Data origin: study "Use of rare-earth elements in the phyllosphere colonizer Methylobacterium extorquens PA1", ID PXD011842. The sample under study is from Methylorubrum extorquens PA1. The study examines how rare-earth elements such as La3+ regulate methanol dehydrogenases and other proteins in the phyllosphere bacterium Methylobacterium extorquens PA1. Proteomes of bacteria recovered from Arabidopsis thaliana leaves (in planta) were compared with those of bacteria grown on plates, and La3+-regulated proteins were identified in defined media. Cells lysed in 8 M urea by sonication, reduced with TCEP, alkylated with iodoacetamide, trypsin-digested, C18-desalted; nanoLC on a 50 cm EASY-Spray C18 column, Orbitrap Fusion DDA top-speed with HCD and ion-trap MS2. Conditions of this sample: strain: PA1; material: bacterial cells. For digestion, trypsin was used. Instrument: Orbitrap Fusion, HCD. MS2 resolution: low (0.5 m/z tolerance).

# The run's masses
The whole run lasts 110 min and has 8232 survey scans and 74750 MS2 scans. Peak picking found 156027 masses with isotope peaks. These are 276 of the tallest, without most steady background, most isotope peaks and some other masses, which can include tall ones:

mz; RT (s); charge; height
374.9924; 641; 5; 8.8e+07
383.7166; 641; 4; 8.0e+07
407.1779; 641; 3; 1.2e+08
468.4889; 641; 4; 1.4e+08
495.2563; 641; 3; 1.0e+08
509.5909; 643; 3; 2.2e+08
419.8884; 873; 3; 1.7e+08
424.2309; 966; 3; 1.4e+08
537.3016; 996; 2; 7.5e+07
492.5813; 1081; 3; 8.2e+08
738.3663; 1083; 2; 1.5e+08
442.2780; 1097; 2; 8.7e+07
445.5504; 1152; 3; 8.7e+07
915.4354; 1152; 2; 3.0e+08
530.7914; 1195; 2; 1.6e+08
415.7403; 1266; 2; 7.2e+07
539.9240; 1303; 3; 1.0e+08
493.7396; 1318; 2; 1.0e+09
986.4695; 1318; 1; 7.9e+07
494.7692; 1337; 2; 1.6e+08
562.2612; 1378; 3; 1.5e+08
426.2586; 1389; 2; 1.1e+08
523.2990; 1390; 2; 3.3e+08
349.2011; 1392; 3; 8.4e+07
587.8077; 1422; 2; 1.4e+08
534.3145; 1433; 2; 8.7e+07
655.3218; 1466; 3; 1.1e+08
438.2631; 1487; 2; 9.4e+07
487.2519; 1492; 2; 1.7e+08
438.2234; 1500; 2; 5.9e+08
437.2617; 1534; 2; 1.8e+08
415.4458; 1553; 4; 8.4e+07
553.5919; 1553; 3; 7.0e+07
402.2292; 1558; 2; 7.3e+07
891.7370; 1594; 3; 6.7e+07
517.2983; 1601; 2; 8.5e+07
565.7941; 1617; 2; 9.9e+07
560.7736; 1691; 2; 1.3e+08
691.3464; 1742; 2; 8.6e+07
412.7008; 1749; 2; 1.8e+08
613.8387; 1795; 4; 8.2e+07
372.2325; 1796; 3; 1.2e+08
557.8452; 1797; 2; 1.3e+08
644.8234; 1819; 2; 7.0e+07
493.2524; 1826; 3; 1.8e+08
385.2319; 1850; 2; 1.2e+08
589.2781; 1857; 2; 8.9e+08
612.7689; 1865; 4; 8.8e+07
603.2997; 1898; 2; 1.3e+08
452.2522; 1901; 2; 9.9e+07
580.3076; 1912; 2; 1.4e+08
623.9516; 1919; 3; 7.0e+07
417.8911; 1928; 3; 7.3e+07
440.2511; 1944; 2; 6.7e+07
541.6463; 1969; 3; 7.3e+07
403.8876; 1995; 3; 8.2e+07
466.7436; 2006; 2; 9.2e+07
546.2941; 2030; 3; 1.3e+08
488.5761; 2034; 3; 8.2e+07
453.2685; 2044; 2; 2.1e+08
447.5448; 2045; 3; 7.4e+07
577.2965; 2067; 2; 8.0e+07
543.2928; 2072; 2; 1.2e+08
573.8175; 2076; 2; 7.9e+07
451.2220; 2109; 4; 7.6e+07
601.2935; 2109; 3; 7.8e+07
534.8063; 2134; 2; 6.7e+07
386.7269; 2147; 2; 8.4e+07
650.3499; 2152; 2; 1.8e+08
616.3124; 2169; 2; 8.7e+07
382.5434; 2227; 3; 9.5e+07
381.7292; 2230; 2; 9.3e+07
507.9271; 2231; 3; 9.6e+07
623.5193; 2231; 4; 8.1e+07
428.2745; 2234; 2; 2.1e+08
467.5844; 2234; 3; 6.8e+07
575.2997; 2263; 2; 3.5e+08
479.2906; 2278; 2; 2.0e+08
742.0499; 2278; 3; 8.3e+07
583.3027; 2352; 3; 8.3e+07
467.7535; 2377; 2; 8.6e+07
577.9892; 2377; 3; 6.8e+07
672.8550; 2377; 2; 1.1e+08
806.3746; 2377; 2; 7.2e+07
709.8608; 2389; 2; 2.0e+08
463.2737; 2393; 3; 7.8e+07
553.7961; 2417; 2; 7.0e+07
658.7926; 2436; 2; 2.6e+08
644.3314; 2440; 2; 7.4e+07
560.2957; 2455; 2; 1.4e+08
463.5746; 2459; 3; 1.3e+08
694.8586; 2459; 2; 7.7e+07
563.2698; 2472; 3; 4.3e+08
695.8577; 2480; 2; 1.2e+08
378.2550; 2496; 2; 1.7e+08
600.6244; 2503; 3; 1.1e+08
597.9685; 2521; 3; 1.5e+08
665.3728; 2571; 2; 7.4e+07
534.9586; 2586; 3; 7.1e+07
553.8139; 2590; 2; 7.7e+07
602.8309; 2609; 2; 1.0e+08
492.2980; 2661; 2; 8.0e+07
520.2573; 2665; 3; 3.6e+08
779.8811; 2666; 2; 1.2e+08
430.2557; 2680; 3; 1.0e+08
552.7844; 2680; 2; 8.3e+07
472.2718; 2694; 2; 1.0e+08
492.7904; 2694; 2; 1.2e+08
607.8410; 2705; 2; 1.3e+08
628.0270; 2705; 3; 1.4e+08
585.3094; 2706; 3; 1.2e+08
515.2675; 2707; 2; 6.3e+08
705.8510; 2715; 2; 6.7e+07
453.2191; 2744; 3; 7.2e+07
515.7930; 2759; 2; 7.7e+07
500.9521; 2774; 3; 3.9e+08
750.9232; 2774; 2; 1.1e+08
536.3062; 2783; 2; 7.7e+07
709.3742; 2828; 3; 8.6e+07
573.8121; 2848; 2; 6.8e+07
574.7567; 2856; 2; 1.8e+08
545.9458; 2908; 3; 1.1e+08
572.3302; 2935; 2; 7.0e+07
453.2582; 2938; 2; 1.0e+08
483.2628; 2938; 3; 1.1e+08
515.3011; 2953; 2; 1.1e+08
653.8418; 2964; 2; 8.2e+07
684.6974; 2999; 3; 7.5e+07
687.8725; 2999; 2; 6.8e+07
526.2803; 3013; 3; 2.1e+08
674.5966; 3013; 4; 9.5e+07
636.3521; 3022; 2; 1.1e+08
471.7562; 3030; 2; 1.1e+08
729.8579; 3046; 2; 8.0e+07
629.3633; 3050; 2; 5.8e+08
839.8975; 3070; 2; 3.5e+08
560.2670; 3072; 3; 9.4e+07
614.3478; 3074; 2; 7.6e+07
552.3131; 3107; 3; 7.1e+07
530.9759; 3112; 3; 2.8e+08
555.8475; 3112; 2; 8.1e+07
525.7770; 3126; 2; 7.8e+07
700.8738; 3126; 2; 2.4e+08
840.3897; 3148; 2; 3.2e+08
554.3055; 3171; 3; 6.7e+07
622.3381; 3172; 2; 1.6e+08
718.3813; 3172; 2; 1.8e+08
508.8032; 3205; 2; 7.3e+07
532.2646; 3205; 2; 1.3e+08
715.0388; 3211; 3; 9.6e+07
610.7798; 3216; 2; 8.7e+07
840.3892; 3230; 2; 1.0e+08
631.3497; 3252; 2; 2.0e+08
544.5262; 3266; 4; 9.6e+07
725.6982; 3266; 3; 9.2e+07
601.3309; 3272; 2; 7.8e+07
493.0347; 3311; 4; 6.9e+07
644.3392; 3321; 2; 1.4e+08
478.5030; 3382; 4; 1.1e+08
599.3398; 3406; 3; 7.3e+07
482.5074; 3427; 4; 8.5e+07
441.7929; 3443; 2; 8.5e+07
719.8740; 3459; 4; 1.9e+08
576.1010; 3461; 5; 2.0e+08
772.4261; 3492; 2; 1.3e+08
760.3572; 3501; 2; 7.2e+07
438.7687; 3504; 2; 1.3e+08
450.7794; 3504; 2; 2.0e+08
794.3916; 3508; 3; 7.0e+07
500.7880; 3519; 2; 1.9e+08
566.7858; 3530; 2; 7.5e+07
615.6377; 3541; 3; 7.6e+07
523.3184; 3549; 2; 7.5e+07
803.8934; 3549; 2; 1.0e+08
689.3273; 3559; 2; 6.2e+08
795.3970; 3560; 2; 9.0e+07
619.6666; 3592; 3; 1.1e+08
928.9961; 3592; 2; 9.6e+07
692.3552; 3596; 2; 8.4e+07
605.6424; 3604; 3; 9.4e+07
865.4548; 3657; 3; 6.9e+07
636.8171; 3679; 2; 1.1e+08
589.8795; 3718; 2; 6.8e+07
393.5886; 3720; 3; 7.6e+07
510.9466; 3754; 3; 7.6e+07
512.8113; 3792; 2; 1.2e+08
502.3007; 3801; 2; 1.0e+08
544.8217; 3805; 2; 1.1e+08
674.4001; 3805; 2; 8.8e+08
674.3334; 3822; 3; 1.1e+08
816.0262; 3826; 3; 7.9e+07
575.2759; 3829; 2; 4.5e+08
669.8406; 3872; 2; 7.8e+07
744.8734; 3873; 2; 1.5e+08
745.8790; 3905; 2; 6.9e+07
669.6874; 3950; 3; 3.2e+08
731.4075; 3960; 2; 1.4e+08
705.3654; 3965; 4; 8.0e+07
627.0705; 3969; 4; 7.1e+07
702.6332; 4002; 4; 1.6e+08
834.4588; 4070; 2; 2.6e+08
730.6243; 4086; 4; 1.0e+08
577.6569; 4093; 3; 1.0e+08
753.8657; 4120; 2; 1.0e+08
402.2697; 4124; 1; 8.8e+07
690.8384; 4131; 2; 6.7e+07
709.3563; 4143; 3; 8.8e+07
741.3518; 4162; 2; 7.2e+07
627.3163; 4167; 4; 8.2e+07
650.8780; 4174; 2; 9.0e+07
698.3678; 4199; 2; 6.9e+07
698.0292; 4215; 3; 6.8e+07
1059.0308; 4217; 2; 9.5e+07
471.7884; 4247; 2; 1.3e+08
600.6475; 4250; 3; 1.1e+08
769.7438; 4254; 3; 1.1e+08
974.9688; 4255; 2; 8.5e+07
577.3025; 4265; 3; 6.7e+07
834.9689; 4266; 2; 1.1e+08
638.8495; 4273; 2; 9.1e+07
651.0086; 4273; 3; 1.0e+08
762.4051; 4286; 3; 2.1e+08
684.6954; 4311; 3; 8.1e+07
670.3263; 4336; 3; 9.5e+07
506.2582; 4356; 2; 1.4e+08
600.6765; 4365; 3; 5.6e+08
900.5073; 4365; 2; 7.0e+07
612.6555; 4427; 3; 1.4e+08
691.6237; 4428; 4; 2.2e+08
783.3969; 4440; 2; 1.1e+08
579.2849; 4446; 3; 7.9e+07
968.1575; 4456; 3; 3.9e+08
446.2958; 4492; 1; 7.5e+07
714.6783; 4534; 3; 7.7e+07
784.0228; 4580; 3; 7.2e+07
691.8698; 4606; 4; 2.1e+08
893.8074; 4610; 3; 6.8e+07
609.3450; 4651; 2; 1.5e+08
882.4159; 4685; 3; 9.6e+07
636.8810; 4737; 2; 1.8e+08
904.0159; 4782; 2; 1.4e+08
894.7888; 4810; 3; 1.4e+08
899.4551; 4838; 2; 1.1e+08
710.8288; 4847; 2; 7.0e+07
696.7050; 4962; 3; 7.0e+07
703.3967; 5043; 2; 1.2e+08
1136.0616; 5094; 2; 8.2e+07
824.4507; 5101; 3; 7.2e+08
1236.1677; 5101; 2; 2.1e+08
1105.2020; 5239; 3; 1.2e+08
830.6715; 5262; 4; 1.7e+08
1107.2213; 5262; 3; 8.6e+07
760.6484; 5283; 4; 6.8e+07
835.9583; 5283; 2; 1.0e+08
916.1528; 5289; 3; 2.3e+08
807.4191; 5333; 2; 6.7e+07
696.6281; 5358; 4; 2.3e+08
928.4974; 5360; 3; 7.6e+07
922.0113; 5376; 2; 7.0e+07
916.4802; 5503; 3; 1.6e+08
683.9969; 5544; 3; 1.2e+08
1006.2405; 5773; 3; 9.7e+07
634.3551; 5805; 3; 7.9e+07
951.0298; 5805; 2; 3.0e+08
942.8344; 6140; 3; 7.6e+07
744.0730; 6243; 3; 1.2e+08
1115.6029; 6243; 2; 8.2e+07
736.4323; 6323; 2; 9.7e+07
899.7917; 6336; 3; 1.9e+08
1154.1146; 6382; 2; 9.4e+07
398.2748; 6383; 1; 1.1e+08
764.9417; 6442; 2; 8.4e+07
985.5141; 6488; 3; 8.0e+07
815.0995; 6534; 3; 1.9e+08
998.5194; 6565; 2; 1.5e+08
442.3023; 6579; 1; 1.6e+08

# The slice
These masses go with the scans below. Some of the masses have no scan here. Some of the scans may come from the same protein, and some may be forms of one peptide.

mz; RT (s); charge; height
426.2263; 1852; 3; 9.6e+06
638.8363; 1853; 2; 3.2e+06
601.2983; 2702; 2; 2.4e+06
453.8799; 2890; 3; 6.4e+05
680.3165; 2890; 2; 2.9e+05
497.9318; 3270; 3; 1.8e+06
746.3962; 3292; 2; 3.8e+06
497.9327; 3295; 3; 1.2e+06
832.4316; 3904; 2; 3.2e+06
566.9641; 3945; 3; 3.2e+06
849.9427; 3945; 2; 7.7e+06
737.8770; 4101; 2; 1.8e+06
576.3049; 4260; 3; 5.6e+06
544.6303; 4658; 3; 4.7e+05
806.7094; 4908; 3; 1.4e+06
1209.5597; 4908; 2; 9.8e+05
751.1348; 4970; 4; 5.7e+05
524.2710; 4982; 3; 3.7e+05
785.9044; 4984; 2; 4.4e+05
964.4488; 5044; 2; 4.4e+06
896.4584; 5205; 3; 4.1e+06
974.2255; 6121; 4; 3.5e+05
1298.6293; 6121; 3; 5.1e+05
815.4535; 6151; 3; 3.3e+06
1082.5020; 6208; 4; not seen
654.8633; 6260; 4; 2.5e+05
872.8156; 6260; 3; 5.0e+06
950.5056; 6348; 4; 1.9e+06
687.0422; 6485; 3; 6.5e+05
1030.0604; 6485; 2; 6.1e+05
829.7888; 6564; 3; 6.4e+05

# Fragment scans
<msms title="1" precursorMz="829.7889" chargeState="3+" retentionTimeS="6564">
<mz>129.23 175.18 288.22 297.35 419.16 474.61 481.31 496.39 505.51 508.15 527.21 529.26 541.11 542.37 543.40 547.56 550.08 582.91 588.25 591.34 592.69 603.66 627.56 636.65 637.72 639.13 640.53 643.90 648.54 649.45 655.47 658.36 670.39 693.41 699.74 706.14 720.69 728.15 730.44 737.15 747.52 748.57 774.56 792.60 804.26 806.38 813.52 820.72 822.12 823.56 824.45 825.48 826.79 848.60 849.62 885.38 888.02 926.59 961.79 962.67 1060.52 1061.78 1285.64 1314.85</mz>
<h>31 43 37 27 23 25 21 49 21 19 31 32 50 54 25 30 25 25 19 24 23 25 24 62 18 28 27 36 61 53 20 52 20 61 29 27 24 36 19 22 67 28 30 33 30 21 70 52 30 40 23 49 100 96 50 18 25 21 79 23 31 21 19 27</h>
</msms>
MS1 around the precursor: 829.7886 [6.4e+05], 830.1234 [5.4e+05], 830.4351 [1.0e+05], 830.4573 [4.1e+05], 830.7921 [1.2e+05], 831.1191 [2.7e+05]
Annotation: 848.60 y7 | 961.79 y8 | 747.52 y6 | 648.54 y5 | 542.37 b5 | 820.72 b16++ | 849.62 y7 isotope | 825.48 b8 | 175.18 y1 | 288.22 y2 | 529.26 y4-H2O | 1060.52 y9 | 129.23 a1 | 748.57 y6 isotope | 1314.85 b13 | 543.40 b5 isotope | 550.08 b11++ | 591.34 b12-H2O++ | 419.16 y3 | 962.67 y8 isotope | 481.31 y8++ | 926.59 b9 | 730.44 y6-NH3
Proposed peptide: (carb)-LSGKLPEGTTATDLVLTVTQMLR, probability 0.75; LSGK(carb)LPEGTTATDLVLTVTQMLR, probability 0.15
The fragments leave the site open.
Source protein: Aconitate hydratase (Mchl_2862, B7KPW5, Methylorubrum extorquens)

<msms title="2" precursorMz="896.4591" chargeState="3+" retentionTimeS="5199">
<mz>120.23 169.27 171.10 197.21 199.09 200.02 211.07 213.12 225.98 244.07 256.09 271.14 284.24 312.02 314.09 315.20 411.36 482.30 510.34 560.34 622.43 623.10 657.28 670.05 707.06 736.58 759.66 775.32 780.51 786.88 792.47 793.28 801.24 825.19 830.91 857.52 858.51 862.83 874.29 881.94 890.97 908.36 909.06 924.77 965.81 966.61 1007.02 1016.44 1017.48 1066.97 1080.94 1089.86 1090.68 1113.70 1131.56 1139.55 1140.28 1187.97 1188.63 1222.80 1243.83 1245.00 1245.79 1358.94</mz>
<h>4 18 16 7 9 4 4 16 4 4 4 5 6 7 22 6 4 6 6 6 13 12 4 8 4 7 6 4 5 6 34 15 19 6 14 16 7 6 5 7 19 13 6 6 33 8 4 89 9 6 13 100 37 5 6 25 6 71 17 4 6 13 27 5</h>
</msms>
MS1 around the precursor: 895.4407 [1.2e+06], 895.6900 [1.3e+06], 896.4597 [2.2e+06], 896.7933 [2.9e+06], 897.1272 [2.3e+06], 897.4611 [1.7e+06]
Annotation: 1089.86 y20++ | 1016.44 y19++ | 1187.97 y22++ | 792.47 y22+++ | 965.81 y18++ | 1139.55 y21++ | 314.09 b3 | 801.24 y15++ | 1188.63 a11 | 171.10 a2 | 857.52 y16++ | 830.91 y23+++ | 908.36 y17++ | 1080.94 y20-H2O++ or y20-NH3++ | 622.43 y12++ | 1245.00 y23++ | 199.09 b2 | 736.58 y14++ | 1243.83 y12 | 482.30 a5 | 284.24 y3-NH3 | 510.34 b5 | 411.36 b4 | 657.28 b6 | 120.23 F immonium | 244.07 y2 | 1222.80 b23++
Proposed peptide: TPDPVFTDTLELDMSTVRPSLAGPK, probability 0.99
Source protein: Aconitate hydratase (Mchl_2862, B7KPW5, Methylorubrum extorquens)

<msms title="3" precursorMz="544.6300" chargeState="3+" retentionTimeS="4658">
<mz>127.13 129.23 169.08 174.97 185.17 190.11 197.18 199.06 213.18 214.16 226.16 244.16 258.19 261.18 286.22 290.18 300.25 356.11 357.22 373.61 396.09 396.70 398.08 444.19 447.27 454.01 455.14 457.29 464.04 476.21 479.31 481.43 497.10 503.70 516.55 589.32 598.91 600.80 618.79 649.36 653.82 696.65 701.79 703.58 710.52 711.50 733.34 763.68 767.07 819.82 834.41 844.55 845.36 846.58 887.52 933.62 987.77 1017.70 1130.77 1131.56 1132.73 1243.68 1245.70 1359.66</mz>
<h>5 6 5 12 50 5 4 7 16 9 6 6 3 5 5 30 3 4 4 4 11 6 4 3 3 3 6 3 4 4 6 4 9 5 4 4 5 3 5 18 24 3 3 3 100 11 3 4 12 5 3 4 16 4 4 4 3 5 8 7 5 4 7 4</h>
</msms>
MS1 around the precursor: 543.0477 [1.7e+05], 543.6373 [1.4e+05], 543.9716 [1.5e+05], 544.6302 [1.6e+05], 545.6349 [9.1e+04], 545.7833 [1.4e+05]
Annotation: 710.52 y11++ | 185.17 a2 | 290.18 y2 | 653.82 y10++ | 213.18 b2 | 767.07 y12++ | 174.97 y1 | 455.14 b4 | 589.32 y9++
Proposed peptide: VILENLLRFEDDR, probability 0.99
Source protein: Aconitate hydratase (Mchl_2862, B7KPW5, Methylorubrum extorquens)

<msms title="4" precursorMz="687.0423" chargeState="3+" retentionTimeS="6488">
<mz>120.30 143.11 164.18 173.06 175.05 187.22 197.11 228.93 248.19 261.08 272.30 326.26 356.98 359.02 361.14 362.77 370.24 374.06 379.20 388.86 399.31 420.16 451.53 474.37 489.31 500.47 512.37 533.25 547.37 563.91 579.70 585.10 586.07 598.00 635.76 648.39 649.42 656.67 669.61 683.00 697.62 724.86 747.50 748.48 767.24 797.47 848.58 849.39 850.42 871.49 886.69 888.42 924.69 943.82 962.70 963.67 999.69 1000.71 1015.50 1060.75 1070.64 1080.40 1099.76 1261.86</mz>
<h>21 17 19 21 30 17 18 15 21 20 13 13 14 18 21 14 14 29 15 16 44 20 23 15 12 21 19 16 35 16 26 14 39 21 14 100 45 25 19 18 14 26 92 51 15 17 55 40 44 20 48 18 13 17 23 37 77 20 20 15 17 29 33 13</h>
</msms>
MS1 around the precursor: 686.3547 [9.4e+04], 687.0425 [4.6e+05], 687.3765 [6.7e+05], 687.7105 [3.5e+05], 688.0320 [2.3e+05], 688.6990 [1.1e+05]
Annotation: 648.39 y5 | 747.50 y6 | 999.69 b10 | 848.58 y7 | 748.48 y6 isotope | 886.69 b17++ | 649.42 y5 isotope | 547.37 y4 | 175.05 y1 | 500.47 b10++ | 1000.71 b10 isotope | 379.20 b4-H2O | 1060.75 y9 | 697.62 b14-H2O++
Proposed peptide: LPEGTTATDLVLTVTQMLR, probability 0.90
Source protein: Aconitate hydratase (Mchl_2862, B7KPW5, Methylorubrum extorquens)

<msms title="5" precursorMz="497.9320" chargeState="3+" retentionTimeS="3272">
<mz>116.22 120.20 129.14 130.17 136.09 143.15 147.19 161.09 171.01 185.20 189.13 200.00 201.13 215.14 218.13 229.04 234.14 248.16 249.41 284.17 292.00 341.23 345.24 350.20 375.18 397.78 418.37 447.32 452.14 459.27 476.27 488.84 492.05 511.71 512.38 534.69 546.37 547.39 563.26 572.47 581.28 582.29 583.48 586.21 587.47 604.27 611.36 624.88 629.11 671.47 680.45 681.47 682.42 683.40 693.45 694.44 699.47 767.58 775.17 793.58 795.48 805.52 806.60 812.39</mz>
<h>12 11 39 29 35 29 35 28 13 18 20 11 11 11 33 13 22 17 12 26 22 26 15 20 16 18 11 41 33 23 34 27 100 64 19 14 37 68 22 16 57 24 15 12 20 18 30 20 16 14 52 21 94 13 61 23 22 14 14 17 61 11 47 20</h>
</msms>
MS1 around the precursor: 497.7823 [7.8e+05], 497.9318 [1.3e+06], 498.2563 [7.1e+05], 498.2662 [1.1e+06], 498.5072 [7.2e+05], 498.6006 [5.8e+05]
Annotation: 492.05 precursor-H2O+++ | 682.42 y12++ | 581.28 y5 | 680.45 y6 | 129.14 y1-H2O | 147.19 y1 | 136.09 Y immonium | 218.13 y2 | 452.14 y4 | 582.29 y5 isotope | 563.26 y5-H2O | 699.47 b6 | 681.47 y6 isotope | 624.88 y11++ | 812.39 b7 | 350.20 b6++ | 793.58 y7
Proposed peptide: QDDRIALVEAYAK, probability 0.99
Source protein: Aconitate hydratase (Mchl_2862, B7KPW5, Methylorubrum extorquens)

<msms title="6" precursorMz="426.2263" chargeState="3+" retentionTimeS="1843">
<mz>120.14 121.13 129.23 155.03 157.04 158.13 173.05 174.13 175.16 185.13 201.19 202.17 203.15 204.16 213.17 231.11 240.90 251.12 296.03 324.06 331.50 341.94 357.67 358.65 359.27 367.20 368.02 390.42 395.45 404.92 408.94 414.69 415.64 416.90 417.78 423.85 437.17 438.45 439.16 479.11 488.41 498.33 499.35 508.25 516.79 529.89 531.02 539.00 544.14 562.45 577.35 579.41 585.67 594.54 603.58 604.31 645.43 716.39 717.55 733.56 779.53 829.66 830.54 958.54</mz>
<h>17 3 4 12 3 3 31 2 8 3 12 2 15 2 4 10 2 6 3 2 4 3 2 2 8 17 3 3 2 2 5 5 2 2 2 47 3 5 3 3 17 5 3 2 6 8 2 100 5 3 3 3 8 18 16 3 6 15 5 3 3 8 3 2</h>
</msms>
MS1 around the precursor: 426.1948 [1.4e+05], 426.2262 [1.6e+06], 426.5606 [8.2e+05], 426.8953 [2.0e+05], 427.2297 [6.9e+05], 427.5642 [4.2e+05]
Annotation: 539.00 y9++ | 423.85 y7++ | 173.05 a2 | 594.54 y10-H2O++ | 120.14 F immonium | 488.41 y8++ | 367.20 y6++ | 603.58 y10++ | 716.39 y6-NH3 | 201.19 b2 | 829.66 y7-NH3 | 175.16 y1 | 359.27 y3 | 498.33 y4-NH3 | 717.55 y6-NH3 isotope | 830.54 y7-NH3 isotope | 733.56 y6
Proposed peptide: AETEIAFRPSR, probability 0.99
Source protein: Aconitate hydratase (Mchl_2862, B7KPW5, Methylorubrum extorquens)

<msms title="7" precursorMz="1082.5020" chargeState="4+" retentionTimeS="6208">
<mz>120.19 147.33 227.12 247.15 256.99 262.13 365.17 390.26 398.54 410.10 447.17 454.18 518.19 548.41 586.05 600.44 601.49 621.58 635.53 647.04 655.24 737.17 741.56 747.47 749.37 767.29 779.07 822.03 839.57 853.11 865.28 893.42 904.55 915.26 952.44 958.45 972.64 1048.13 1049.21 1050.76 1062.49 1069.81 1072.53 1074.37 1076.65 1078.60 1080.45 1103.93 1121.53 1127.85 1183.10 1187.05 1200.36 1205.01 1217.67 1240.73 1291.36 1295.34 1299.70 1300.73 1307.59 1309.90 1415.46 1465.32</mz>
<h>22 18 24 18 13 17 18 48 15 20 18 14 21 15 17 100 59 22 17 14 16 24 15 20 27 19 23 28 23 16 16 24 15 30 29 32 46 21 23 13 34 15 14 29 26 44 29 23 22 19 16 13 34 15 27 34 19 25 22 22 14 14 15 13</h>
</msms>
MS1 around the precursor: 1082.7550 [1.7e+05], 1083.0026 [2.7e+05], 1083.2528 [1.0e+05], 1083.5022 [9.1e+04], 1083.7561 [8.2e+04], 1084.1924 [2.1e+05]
Annotation: 600.44 y5 | 390.26 y3 | 1240.73 b11 | 120.19 F immonium | 1299.70 b24++ | 747.47 y6 | 147.33 y1 | 247.15 b2
Proposed peptide: FVEFYGPGLDDMPVADRATISNMAPEYGATC(cam)GFFPIDQK, probability 0.60
Source protein: Aconitate hydratase (Mchl_2862, B7KPW5, Methylorubrum extorquens), if the peptide is right

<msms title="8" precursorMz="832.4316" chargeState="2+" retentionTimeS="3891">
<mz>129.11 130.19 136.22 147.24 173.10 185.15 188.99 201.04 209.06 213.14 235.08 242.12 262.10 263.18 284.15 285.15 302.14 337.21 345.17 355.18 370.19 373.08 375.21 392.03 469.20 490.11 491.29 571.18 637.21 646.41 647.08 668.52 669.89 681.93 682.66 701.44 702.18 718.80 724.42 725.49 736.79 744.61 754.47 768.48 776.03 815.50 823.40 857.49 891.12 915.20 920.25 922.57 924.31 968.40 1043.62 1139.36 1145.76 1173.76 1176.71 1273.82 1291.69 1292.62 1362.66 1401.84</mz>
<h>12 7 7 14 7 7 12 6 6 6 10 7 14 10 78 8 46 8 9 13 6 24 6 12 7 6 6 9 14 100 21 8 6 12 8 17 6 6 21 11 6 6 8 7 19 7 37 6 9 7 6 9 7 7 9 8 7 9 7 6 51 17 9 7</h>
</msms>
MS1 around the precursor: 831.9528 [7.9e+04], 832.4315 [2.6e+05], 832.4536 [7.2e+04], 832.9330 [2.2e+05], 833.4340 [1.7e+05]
Annotation: 646.41 y12++ | 284.15 b3-H2O | 1291.69 y12 | 302.14 b3 | 373.08 b4 | 724.42 y6 | 1292.62 y12 isotope | 262.10 y2 | 147.24 y1 | 355.18 b4-H2O | 129.11 y1-H2O | 681.93 y13++ | 188.99 b2 | 725.49 y6 isotope | 345.17 a4 | 922.57 y8 | 1362.66 y13 | 136.22 Y immonium | 1176.71 y11-H2O | 1273.82 y12-H2O | 375.21 y3
Proposed peptide: TSLAPGSQVVGEYLDK, probability 0.99
Source protein: Aconitate hydratase (Mchl_2862, B7KPW5, Methylorubrum extorquens)

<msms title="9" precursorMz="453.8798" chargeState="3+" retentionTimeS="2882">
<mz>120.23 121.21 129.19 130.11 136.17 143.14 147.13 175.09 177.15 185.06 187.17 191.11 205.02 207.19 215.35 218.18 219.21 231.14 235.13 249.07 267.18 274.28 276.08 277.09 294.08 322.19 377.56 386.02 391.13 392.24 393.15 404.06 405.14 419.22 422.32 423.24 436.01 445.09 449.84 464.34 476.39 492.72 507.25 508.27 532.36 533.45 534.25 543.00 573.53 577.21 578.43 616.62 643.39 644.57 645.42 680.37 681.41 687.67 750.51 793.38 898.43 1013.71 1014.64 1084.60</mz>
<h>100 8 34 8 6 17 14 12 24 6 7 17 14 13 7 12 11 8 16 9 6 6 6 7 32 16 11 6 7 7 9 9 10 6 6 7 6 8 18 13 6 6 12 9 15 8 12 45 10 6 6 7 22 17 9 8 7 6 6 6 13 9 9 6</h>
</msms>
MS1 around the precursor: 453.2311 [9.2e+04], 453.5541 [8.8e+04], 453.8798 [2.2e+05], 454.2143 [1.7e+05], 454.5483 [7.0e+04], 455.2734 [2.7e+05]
Annotation: 120.23 F immonium | 543.00 y9++ | 129.19 b2 or y1-H2O | 294.08 y2 | 449.84 y7++ | 147.13 y1 | 898.43 y7 | 507.25 y8++ | 405.14 b8++ or y3-H2O | 1013.71 y8 | 680.37 y5 or b7 | 616.62 y10++ | 423.24 y3 | 277.09 y2-NH3 | 1084.60 y9 | 793.38 y6-H2O
Proposed peptide: AGFADSMEKEFK, probability 0.99
Source protein: Aconitate hydratase (Mchl_2862, B7KPW5, Methylorubrum extorquens)

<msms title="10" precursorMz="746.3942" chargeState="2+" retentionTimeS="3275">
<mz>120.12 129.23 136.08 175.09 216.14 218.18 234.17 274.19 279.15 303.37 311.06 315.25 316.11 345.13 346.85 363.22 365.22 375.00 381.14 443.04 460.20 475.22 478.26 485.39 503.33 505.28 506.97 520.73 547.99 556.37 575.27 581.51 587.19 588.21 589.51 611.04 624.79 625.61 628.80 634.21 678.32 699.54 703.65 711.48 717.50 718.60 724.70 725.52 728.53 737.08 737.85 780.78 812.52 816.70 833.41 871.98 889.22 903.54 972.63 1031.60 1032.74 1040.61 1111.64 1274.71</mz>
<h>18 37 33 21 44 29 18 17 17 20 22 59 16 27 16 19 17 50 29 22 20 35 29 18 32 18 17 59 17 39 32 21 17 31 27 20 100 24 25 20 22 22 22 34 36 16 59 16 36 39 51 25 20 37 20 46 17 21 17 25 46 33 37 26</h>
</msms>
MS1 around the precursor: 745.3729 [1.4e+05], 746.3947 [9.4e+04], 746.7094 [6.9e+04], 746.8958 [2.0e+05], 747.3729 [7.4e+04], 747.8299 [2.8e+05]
The same neutral mass as scan 5, in a different charge state and at about the same time. The peaks in common include scan 5's b6, b7, y2, y5 and y11++.
Annotation: 624.79 y11++ | 737.85 precursor-H2O++ | 216.14 a2 | 556.37 b10++ | 129.23 y1-H2O | 1111.64 b10 | 1040.61 b9 | 136.08 Y immonium | 381.14 y3 | 218.18 y2 | 1274.71 b11 | 699.54 b6 | 581.51 y5 | 812.52 b7 | 363.22 y3-H2O
Proposed peptide: QDDRIALVEAYAK, probability 0.99
Source protein: Aconitate hydratase (Mchl_2862, B7KPW5, Methylorubrum extorquens)

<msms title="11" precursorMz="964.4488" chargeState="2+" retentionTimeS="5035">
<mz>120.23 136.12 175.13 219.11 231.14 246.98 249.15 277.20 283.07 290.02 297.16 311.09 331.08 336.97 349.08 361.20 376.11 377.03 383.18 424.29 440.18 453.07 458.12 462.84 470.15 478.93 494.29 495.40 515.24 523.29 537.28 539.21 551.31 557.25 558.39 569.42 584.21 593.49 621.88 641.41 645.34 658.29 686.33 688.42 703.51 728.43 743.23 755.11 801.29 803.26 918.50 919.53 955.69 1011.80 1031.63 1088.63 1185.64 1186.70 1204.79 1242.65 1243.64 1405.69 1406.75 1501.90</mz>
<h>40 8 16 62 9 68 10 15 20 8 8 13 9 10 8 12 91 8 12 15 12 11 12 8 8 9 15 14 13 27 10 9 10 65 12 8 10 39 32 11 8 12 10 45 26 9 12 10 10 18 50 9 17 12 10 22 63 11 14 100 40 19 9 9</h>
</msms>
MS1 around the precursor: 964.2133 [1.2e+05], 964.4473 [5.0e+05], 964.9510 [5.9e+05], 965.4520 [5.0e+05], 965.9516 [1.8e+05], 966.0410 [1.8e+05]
Annotation: 1242.65 y12 | 376.11 b3 | 246.98 b2 | 557.25 y5 | 1185.64 y11 | 219.11 a2 | 918.50 y8 | 688.42 y6 | 1243.64 y12 isotope | 593.49 y11++ | 621.88 y12++ | 523.29 b4 | 703.51 y13++ | 1088.63 y10 | 1405.69 y13 | 803.26 y7 | 955.69 precursor-H2O++ | 175.13 y1 | 361.20 y3 | 558.39 y5 isotope | 658.29 a5 | 743.23 b6 | 1186.70 y11 isotope | 686.33 b5 | 1031.63 y9 | 1406.75 y13 isotope | 919.53 y8 isotope | 290.02 y2 | 377.03 b3 isotope | 136.12 Y immonium
Proposed peptide: FVEFYGPGLDDMPVADR, probability 0.99
Source protein: Aconitate hydratase (Mchl_2862, B7KPW5, Methylorubrum extorquens)

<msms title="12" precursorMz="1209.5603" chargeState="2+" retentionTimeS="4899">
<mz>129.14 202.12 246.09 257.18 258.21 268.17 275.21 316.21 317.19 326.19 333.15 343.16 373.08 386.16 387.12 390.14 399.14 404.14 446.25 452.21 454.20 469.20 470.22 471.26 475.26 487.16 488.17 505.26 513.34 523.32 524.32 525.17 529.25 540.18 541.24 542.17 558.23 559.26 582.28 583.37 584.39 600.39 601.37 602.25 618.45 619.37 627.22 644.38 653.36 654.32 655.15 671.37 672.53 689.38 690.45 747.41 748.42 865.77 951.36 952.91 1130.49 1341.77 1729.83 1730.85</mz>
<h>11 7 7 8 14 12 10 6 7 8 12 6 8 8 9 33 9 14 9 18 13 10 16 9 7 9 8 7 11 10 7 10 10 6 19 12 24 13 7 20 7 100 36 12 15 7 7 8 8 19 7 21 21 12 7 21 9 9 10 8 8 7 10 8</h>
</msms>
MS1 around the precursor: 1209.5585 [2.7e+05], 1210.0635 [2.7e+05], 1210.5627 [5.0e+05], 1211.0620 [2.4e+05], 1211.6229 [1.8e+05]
Annotation: 600.39 y5 | 601.37 y5 isotope | 390.14 y3 | 671.37 b7-H2O | 747.41 y6 | 583.37 y5-NH3 | 470.22 b5-NH3 | 618.45 b6 | 258.21 a3 or y2-NH3 | 268.17 b3-H2O | 689.38 b7 | 129.14 y1-H2O | 469.20 b5-H2O | 275.21 y2 | 1729.83 y15 | 748.42 y6 isotope | 487.16 b5 | 865.77 y15++ | 1730.85 y15 isotope | 257.18 y2-H2O | 619.37 b6 isotope | 582.28 y5-H2O | 584.39 y5-NH3 isotope | 690.45 b7 isotope
Proposed peptide: ATISNMAPEYGATC(cam)GFFPIDQK, probability 0.90
Source protein: Aconitate hydratase (Mchl_2862, B7KPW5, Methylorubrum extorquens)

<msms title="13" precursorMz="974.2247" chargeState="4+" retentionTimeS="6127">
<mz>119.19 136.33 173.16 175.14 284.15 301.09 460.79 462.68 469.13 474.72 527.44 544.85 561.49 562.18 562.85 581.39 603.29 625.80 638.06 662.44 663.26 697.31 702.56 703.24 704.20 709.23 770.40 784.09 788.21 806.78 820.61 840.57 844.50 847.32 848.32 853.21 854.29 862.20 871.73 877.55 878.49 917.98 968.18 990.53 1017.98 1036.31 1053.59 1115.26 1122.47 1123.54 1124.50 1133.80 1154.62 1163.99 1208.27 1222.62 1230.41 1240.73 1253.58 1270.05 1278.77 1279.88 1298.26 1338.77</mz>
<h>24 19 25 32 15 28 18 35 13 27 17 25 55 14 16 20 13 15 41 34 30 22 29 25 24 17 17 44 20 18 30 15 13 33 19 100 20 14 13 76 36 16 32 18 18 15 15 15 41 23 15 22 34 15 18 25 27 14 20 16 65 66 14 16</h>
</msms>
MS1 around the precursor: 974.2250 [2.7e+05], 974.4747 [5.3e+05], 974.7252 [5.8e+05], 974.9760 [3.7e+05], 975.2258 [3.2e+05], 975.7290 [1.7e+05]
Annotation: 853.21 y22+++ | 877.55 y7 | 1278.77 y22++ | 561.49 y4 | 1122.47 y29+++ or b10-H2O | 878.49 y7 isotope | 662.44 y5 | 175.14 y1 | 820.61 y21+++ | 1230.41 y21++ | 1222.62 b11-NH3 | 136.33 Y immonium | 990.53 y8 | 1338.77 b12 | 1053.59 b9
Proposed peptide: WGQSAFDNFSVVPPGTGIC(cam)HQVNLEYLSQTVWTR, probability 0.90
Source protein: Aconitate hydratase (Mchl_2862, B7KPW5, Methylorubrum extorquens)

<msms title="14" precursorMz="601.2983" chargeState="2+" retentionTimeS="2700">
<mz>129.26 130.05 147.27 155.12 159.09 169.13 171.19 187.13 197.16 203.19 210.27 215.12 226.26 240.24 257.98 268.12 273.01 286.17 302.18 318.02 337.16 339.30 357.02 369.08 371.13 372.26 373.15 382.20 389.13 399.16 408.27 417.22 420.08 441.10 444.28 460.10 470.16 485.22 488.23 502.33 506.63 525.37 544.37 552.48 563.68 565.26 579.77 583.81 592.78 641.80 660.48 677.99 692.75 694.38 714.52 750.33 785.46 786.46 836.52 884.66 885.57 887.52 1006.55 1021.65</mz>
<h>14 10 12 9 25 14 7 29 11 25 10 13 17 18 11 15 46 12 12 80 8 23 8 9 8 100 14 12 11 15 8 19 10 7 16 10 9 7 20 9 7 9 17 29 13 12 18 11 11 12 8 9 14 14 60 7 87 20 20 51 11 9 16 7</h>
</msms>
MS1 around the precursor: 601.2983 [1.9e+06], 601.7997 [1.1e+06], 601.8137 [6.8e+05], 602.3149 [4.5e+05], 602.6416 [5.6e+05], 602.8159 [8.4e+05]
Annotation: 372.26 y3 | 785.46 y8 | 318.02 b3 | 714.52 y7 | 884.66 y9 | 187.13 b2 | 159.09 a2 | 786.46 y8 isotope | 488.23 b5 | 417.22 b4 | 544.37 y5 | 399.16 b4-H2O | 373.15 y3 isotope | 169.13 b2-H2O | 147.27 y1 | 389.13 a4 | 885.57 y9 isotope | 470.16 b5-H2O or y4-NH3
Proposed peptide: DAMVALGGDPQK, probability 0.99
Source protein: Aconitate hydratase (Mchl_2862, B7KPW5, Methylorubrum extorquens)

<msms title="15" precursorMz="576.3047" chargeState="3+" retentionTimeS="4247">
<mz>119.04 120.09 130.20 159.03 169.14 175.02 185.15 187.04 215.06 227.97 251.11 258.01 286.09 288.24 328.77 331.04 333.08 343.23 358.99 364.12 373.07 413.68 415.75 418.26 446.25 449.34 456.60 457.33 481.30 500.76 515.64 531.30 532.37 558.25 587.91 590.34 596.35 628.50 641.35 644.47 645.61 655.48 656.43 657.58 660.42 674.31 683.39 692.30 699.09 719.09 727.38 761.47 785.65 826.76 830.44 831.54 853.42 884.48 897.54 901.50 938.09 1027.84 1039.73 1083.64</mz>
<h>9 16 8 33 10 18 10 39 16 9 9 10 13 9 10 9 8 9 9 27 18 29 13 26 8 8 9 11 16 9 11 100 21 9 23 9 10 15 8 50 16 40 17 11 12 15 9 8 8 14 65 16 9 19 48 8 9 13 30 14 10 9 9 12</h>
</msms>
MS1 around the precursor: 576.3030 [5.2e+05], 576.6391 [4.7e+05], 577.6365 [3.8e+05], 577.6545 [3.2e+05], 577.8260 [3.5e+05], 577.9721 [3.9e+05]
Annotation: 531.30 y5 | 727.38 b7 | 644.47 y6 | 830.44 y7 | 159.03 W immonium | 897.54 b9 | 413.68 b8++ | 532.37 y5 isotope | 175.02 y1 | 645.61 y6 isotope | 901.50 y8 | 884.48 y8-NH3 | 415.75 y7++ | 1083.64 b10 | 328.77 b6++ | 343.23 b3 | 500.76 y9++ | 449.34 b9++ | 831.54 y7 isotope
Proposed peptide: RADIEAAVAWLGNQGR, probability 0.99
Source protein: Aconitate hydratase (Mchl_2862, B7KPW5, Methylorubrum extorquens)

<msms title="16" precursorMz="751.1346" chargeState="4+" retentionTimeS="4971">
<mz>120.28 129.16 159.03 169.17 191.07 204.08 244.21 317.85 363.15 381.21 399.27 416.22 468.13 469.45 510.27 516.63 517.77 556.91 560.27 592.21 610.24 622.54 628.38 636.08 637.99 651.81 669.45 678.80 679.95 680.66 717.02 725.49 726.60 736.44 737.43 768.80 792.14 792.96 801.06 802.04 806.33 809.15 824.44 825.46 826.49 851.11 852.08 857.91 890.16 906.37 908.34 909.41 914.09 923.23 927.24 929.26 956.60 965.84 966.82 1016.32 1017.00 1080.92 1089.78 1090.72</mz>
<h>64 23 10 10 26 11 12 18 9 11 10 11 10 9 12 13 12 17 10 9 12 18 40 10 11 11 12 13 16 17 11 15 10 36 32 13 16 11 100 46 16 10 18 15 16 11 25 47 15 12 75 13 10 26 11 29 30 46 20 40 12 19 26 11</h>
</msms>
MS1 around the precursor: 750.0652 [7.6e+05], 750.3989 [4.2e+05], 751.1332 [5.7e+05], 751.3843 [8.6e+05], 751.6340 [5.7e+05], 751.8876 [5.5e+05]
Relative to scan 2, the neutral mass is about 314.15 Da heavier. Recurring here: that scan's y12++, y14++, y15++, y16++, y17++, y18++, y19++ and y20++. Shifted by that mass: that scan's b3 to 628.38 (b6 here), b4 to 725.49 (b7 here), b5 to 824.44 (b8 here).
Annotation: 801.06 y15++ | 908.34 y17++ | 120.28 F immonium | 857.91 y16++ | 965.84 y18++ | 1016.32 y19++ | 628.38 b6 | 736.44 y14++ | 956.60 y18-H2O++ | 1089.78 y20++ | 129.16 y1-H2O | 622.54 y12++ | 824.44 b8 | 556.91 y11++ | 806.33 b8-H2O | 679.95 y13++ | 725.49 b7 | 669.45 y7 | 244.21 y2 | 610.24 b6-H2O | 416.22 b4 | 159.03 a2 | 399.27 b4-NH3 | 363.15 b7++
Proposed peptide: DAKTPDPVFTDTLELDMSTVRPSLAGPK, probability 0.99
Source protein: Aconitate hydratase (Mchl_2862, B7KPW5, Methylorubrum extorquens)

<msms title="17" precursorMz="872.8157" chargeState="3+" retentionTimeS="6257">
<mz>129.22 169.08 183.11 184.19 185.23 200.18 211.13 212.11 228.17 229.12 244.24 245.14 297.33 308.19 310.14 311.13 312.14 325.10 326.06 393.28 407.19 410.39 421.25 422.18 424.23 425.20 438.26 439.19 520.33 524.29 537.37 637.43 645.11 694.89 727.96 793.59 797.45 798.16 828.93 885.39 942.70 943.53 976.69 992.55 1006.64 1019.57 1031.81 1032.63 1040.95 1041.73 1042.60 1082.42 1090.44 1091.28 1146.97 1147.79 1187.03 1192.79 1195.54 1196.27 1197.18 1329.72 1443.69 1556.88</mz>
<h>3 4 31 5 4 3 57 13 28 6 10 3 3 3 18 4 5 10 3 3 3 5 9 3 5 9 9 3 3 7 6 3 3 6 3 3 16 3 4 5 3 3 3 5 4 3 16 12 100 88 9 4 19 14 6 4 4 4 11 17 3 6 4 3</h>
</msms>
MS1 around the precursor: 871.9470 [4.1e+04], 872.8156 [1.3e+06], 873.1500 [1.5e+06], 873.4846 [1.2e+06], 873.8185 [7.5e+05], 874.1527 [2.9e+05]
Annotation: 1040.95 y19++ | 211.13 b2-NH3 | 228.17 b2 | 1090.44 y20++ | 797.45 b15-H2O++ or y22+++ | 1031.81 y19-H2O++ | 1195.54 y22++ | 244.24 y2 | 325.10 b3 | 421.25 b4-NH3 | 438.26 b4 | 537.37 b5 | 1443.69 y13 | 942.70 y17++ | 1556.88 y14 | 422.18 b4-NH3 isotope | 439.19 b4 isotope | 645.11 b12++ | 520.33 b5-NH3 | 308.19 b3-NH3 | 200.18 a2 | 129.22 y1-H2O
Proposed peptide: INPLVPVDLVIDHSVIVDEFGTPK, probability 0.90
Source protein: Aconitate hydratase (Mchl_2862, B7KPW5, Methylorubrum extorquens)

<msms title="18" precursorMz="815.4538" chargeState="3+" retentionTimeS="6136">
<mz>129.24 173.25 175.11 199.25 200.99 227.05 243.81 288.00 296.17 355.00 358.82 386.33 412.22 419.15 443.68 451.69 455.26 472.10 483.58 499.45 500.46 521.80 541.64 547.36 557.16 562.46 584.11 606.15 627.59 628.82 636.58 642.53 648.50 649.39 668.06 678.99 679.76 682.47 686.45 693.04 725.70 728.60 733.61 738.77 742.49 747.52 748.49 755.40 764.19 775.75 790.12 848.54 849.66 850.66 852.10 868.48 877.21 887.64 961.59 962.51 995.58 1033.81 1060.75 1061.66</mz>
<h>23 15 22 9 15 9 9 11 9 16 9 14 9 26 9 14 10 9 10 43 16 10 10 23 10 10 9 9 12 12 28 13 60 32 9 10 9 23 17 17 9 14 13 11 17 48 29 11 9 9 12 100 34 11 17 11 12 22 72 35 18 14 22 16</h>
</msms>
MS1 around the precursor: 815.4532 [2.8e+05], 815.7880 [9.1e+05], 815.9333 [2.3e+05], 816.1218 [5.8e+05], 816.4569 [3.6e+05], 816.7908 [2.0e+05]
Relative to scan 4, this peptide measures about 385.23 Da heavier. Shared peaks include scan 4's y1, y4, y5, y6, y7 and y9. Moved by the same mass, divided by the ion's charge: scan 4's b10++ to 693.04 (b14++ here).
Annotation: 848.54 y7 | 961.59 y8 | 648.50 y5 | 747.52 y6 | 499.45 b5 | 962.51 y8 isotope | 649.39 y5 isotope | 748.49 y6 isotope | 419.15 y3 | 547.36 y4 | 175.11 y1 | 1060.75 y9 | 693.04 b14++ | 742.49 b15++ | 500.46 b5 isotope | 1061.66 y9 isotope | 173.25 a2 | 386.33 b4 | 733.61 b15-H2O++ | 790.12 b16-H2O++
Proposed peptide: LSGKLPEGTTATDLVLTVTQMLR, probability 0.99
Source protein: Aconitate hydratase (Mchl_2862, B7KPW5, Methylorubrum extorquens)

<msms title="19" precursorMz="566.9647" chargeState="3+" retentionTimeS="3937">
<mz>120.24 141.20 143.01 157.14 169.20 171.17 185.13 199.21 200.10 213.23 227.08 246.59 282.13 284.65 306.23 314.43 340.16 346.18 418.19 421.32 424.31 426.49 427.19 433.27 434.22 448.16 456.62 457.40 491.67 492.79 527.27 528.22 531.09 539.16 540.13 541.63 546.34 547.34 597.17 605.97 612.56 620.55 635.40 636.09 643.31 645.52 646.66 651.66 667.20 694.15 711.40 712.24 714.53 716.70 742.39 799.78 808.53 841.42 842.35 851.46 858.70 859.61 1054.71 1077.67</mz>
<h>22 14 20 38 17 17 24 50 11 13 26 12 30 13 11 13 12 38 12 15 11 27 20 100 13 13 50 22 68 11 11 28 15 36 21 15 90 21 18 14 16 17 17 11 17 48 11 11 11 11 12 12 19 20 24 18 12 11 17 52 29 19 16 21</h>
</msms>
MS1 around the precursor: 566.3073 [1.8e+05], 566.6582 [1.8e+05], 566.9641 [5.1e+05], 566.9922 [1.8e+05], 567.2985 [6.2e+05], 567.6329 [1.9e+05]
Annotation: 433.27 y4 | 546.34 y5 | 456.62 b9++ | 645.52 y6 | 157.14 a2 or y1-H2O | 346.18 y3 | 282.13 b3-NH3 | 858.70 y9 | 185.13 b2 | 742.39 b7 | 547.34 y5 isotope | 859.61 y9 isotope | 643.31 b6 or y13++ | 1054.71 b11 | 434.22 y4 isotope | 841.42 b8 | 646.66 y6 isotope
Proposed peptide: AINDNDVVAAAVLSGNR, probability 0.99
Source protein: Aconitate hydratase (Mchl_2862, B7KPW5, Methylorubrum extorquens)

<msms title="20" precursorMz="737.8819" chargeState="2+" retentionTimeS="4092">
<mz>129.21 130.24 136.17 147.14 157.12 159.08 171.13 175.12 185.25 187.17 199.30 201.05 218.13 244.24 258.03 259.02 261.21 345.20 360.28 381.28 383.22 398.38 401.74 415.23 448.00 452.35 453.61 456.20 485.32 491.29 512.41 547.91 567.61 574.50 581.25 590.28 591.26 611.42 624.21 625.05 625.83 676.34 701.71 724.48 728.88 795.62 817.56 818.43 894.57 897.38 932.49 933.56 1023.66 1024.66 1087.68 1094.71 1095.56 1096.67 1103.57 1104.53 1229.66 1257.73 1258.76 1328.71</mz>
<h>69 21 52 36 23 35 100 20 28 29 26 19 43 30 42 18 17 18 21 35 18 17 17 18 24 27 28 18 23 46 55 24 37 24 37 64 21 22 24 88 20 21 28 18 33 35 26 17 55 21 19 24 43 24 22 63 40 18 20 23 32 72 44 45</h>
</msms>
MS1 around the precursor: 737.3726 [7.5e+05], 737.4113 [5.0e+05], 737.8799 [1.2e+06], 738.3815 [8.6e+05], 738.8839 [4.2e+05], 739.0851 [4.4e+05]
Against scan 10, the neutral mass is about 17.02 Da lighter. Recurring here: scan 10's y2, y3, y5 and y11++. Shifted by that mass, divided by the ion's charge: scan 10's b7 to 795.62, b9 to 1023.66, b10 to 1094.71, b10++ to 547.91, b11 to 1257.73.
Annotation: 625.05 y11++ | 1257.73 b11 | 129.21 y1-H2O | 1094.71 b10 | 512.41 b9++ | 894.57 b8 | 136.17 Y immonium | 1328.71 b12 | 1258.76 b11 isotope | 218.13 y2 | 1023.66 b9 | 1095.56 b10 isotope | 567.61 y10++ | 581.25 y5 | 147.14 y1 | 381.28 y3 | 795.62 b7 | 728.88 precursor-H2O++ | 452.35 y4 | 199.30 a2 | 547.91 b10++ | 448.00 b8++ | 1024.66 b9 isotope | 611.42 b5 | 398.38 b7++
Proposed peptide: (pyro)-QDDRIALVEAYAK, probability 0.99
Source protein: Aconitate hydratase (Mchl_2862, B7KPW5, Methylorubrum extorquens)

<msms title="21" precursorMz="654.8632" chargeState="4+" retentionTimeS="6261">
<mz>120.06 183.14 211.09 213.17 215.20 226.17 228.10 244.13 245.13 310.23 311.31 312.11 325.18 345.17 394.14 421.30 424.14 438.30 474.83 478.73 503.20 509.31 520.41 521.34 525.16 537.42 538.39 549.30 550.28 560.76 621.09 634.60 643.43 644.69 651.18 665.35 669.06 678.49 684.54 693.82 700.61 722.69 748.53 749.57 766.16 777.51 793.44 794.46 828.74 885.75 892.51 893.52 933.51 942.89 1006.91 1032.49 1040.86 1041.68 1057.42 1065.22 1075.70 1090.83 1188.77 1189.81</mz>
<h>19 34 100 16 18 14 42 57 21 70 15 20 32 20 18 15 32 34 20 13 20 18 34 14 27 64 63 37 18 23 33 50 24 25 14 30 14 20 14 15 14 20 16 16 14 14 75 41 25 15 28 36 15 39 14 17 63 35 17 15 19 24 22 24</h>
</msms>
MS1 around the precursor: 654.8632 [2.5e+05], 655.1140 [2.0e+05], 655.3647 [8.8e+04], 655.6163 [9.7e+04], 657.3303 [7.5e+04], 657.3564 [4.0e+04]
The same neutral mass as scan 17, in a different charge state and at about the same time. Shared peaks include that scan's b2, b3, b4, b5, y2, y17++ and y19++.
Annotation: 211.09 b2-NH3 | 793.44 y7 | 537.42 b5 | 1040.86 y19++ | 244.13 y2 | 228.10 b2 | 794.46 y7 isotope | 942.89 y17++ | 549.30 y5 | 438.30 b4 | 325.18 b3 | 892.51 y8 | 828.74 y15++ | 678.49 y6 | 722.69 y13++ | 345.17 y3 | 120.06 F immonium | 550.28 y5 isotope | 421.30 b4-NH3 | 933.51 y17-H2O++ or a9 | 226.17 y2-H2O
Proposed peptide: INPLVPVDLVIDHSVIVDEFGTPK, probability 0.99
Source protein: Aconitate hydratase (Mchl_2862, B7KPW5, Methylorubrum extorquens)

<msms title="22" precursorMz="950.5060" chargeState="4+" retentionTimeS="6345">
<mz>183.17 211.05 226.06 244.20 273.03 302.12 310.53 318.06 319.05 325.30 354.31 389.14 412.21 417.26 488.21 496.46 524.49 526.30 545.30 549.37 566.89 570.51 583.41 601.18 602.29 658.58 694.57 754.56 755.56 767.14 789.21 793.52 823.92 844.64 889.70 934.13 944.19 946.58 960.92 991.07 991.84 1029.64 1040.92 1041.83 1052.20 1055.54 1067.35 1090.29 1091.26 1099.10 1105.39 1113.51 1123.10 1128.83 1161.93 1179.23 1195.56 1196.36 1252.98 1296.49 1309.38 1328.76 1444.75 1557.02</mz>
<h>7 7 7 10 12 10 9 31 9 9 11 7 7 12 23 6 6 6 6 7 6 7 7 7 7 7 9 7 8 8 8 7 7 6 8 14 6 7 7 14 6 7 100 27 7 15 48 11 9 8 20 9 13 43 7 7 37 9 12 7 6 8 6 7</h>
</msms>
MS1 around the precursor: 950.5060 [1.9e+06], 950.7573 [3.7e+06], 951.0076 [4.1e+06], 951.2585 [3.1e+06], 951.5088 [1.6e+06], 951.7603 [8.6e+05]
Relative to scan 17, the neutral mass is about 1182.57 Da heavier. The peaks in common include scan 17's y2, y19++, y20++ and y22++.
Annotation: 1040.92 y19++ | 1067.35 y30+++ | 1195.56 y22++ | 318.06 b3 | 488.21 b5 | 1055.54 b11 | 417.26 b4 | 1090.29 y20++ | 244.20 y2 | 1113.51 b22-H2O++ or b22-NH3++ | 1328.76 y12 | 793.52 y7 | 754.56 b15++ | 549.37 y5
Proposed peptide: DAMVALGGDPQKINPLVPVDLVIDHSVIVDEFGTPK, probability 0.90
Source protein: Aconitate hydratase (Mchl_2862, B7KPW5, Methylorubrum extorquens)

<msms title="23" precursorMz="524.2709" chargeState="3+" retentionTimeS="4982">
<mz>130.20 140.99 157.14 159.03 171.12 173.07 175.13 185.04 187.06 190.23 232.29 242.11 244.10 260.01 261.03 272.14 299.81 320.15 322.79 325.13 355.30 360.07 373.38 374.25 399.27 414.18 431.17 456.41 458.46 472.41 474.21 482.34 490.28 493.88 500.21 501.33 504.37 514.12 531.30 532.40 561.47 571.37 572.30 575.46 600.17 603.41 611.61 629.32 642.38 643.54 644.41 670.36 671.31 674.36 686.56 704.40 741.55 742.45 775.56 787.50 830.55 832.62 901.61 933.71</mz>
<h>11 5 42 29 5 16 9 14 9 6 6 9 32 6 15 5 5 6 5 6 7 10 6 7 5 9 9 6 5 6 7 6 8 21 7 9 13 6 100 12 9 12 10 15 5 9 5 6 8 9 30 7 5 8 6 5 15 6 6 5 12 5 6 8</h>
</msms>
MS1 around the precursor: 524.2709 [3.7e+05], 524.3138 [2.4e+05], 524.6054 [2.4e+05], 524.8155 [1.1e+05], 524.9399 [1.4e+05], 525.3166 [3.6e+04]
Against scan 15, the neutral mass is about 156.10 Da lighter. The peaks in common include that scan's y1, y5, y6, y7 and y8. Shifted by that mass: that scan's b3 to 187.06 (b2 here), b7 to 571.37 (b6 here).
Annotation: 531.30 y5 | 157.14 y1-H2O | 644.41 y6 | 741.55 b8 or y14-H2O++ | 830.55 y7 | 532.40 y5 isotope | 571.37 b6 | 360.07 y3 | 187.06 b2 | 175.13 y1 | 500.21 b5 | 474.21 y4 | 901.61 y8 | 232.29 y2 | 482.34 b5-H2O | 272.14 a3
Proposed peptide: ADIEAAVAWLGNQGR, probability 0.99
Source protein: Aconitate hydratase (Mchl_2862, B7KPW5, Methylorubrum extorquens)

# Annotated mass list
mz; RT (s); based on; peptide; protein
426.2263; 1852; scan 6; AETEIAFRPSR; Aconitate hydratase (B7KPW5)
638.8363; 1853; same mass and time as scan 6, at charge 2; AETEIAFRPSR; Aconitate hydratase (B7KPW5)
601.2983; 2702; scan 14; DAMVALGGDPQK; Aconitate hydratase (B7KPW5)
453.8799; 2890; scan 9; AGFADSMEKEFK; Aconitate hydratase (B7KPW5)
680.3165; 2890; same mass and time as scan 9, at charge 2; AGFADSMEKEFK; Aconitate hydratase (B7KPW5)
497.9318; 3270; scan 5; QDDRIALVEAYAK; Aconitate hydratase (B7KPW5)
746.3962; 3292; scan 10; QDDRIALVEAYAK; Aconitate hydratase (B7KPW5)
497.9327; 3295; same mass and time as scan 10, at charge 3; QDDRIALVEAYAK; Aconitate hydratase (B7KPW5)
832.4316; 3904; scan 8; TSLAPGSQVVGEYLDK; Aconitate hydratase (B7KPW5)
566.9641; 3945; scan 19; AINDNDVVAAAVLSGNR; Aconitate hydratase (B7KPW5)
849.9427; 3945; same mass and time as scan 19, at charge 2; AINDNDVVAAAVLSGNR; Aconitate hydratase (B7KPW5)
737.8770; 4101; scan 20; (pyro)-QDDRIALVEAYAK; Aconitate hydratase (B7KPW5)
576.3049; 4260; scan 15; RADIEAAVAWLGNQGR; Aconitate hydratase (B7KPW5)
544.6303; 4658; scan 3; VILENLLRFEDDR; Aconitate hydratase (B7KPW5)
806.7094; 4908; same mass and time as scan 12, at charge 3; ATISNMAPEYGATC(cam)GFFPIDQK; Aconitate hydratase (B7KPW5)
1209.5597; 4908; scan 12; ATISNMAPEYGATC(cam)GFFPIDQK; Aconitate hydratase (B7KPW5)
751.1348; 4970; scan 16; DAKTPDPVFTDTLELDMSTVRPSLAGPK; Aconitate hydratase (B7KPW5)
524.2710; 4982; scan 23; ADIEAAVAWLGNQGR; Aconitate hydratase (B7KPW5)
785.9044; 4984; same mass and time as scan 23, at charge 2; ADIEAAVAWLGNQGR; Aconitate hydratase (B7KPW5)
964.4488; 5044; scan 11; FVEFYGPGLDDMPVADR; Aconitate hydratase (B7KPW5)
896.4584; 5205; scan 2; TPDPVFTDTLELDMSTVRPSLAGPK; Aconitate hydratase (B7KPW5)
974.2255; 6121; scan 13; WGQSAFDNFSVVPPGTGIC(cam)HQVNLEYLSQTVWTR; Aconitate hydratase (B7KPW5)
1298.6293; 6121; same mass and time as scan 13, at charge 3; WGQSAFDNFSVVPPGTGIC(cam)HQVNLEYLSQTVWTR; Aconitate hydratase (B7KPW5)
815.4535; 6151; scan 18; LSGKLPEGTTATDLVLTVTQMLR; Aconitate hydratase (B7KPW5)
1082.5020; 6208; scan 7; FVEFYGPGLDDMPVADRATISNMAPEYGATC(cam)GFFPIDQK (uncertain); Aconitate hydratase (B7KPW5), if the peptide is right
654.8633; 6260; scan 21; INPLVPVDLVIDHSVIVDEFGTPK; Aconitate hydratase (B7KPW5)
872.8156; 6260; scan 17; INPLVPVDLVIDHSVIVDEFGTPK; Aconitate hydratase (B7KPW5)
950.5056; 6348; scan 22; DAMVALGGDPQKINPLVPVDLVIDHSVIVDEFGTPK; Aconitate hydratase (B7KPW5)
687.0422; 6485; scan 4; LPEGTTATDLVLTVTQMLR; Aconitate hydratase (B7KPW5)
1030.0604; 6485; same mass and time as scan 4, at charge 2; LPEGTTATDLVLTVTQMLR; Aconitate hydratase (B7KPW5)
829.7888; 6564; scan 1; (carb)-LSGKLPEGTTATDLVLTVTQMLR (site uncertain); Aconitate hydratase (B7KPW5)

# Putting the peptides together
- Scans 1, 2, 3, 4, 5, 6, 8, 9, 10, 11, 12, 13, 14, 15, 16, 17, 18, 19, 20, 21, 22 and 23: 18 peptides of Aconitate hydratase (Mchl_2862, B7KPW5, Methylorubrum extorquens). These scans cover residues 45-57, 61-87, 107-142, 164-197, 256-278, 286-324, 335-347, 354-381, 394-405, 468-483 and 519-535 of its 899 residues. Scan 7 may belong here too.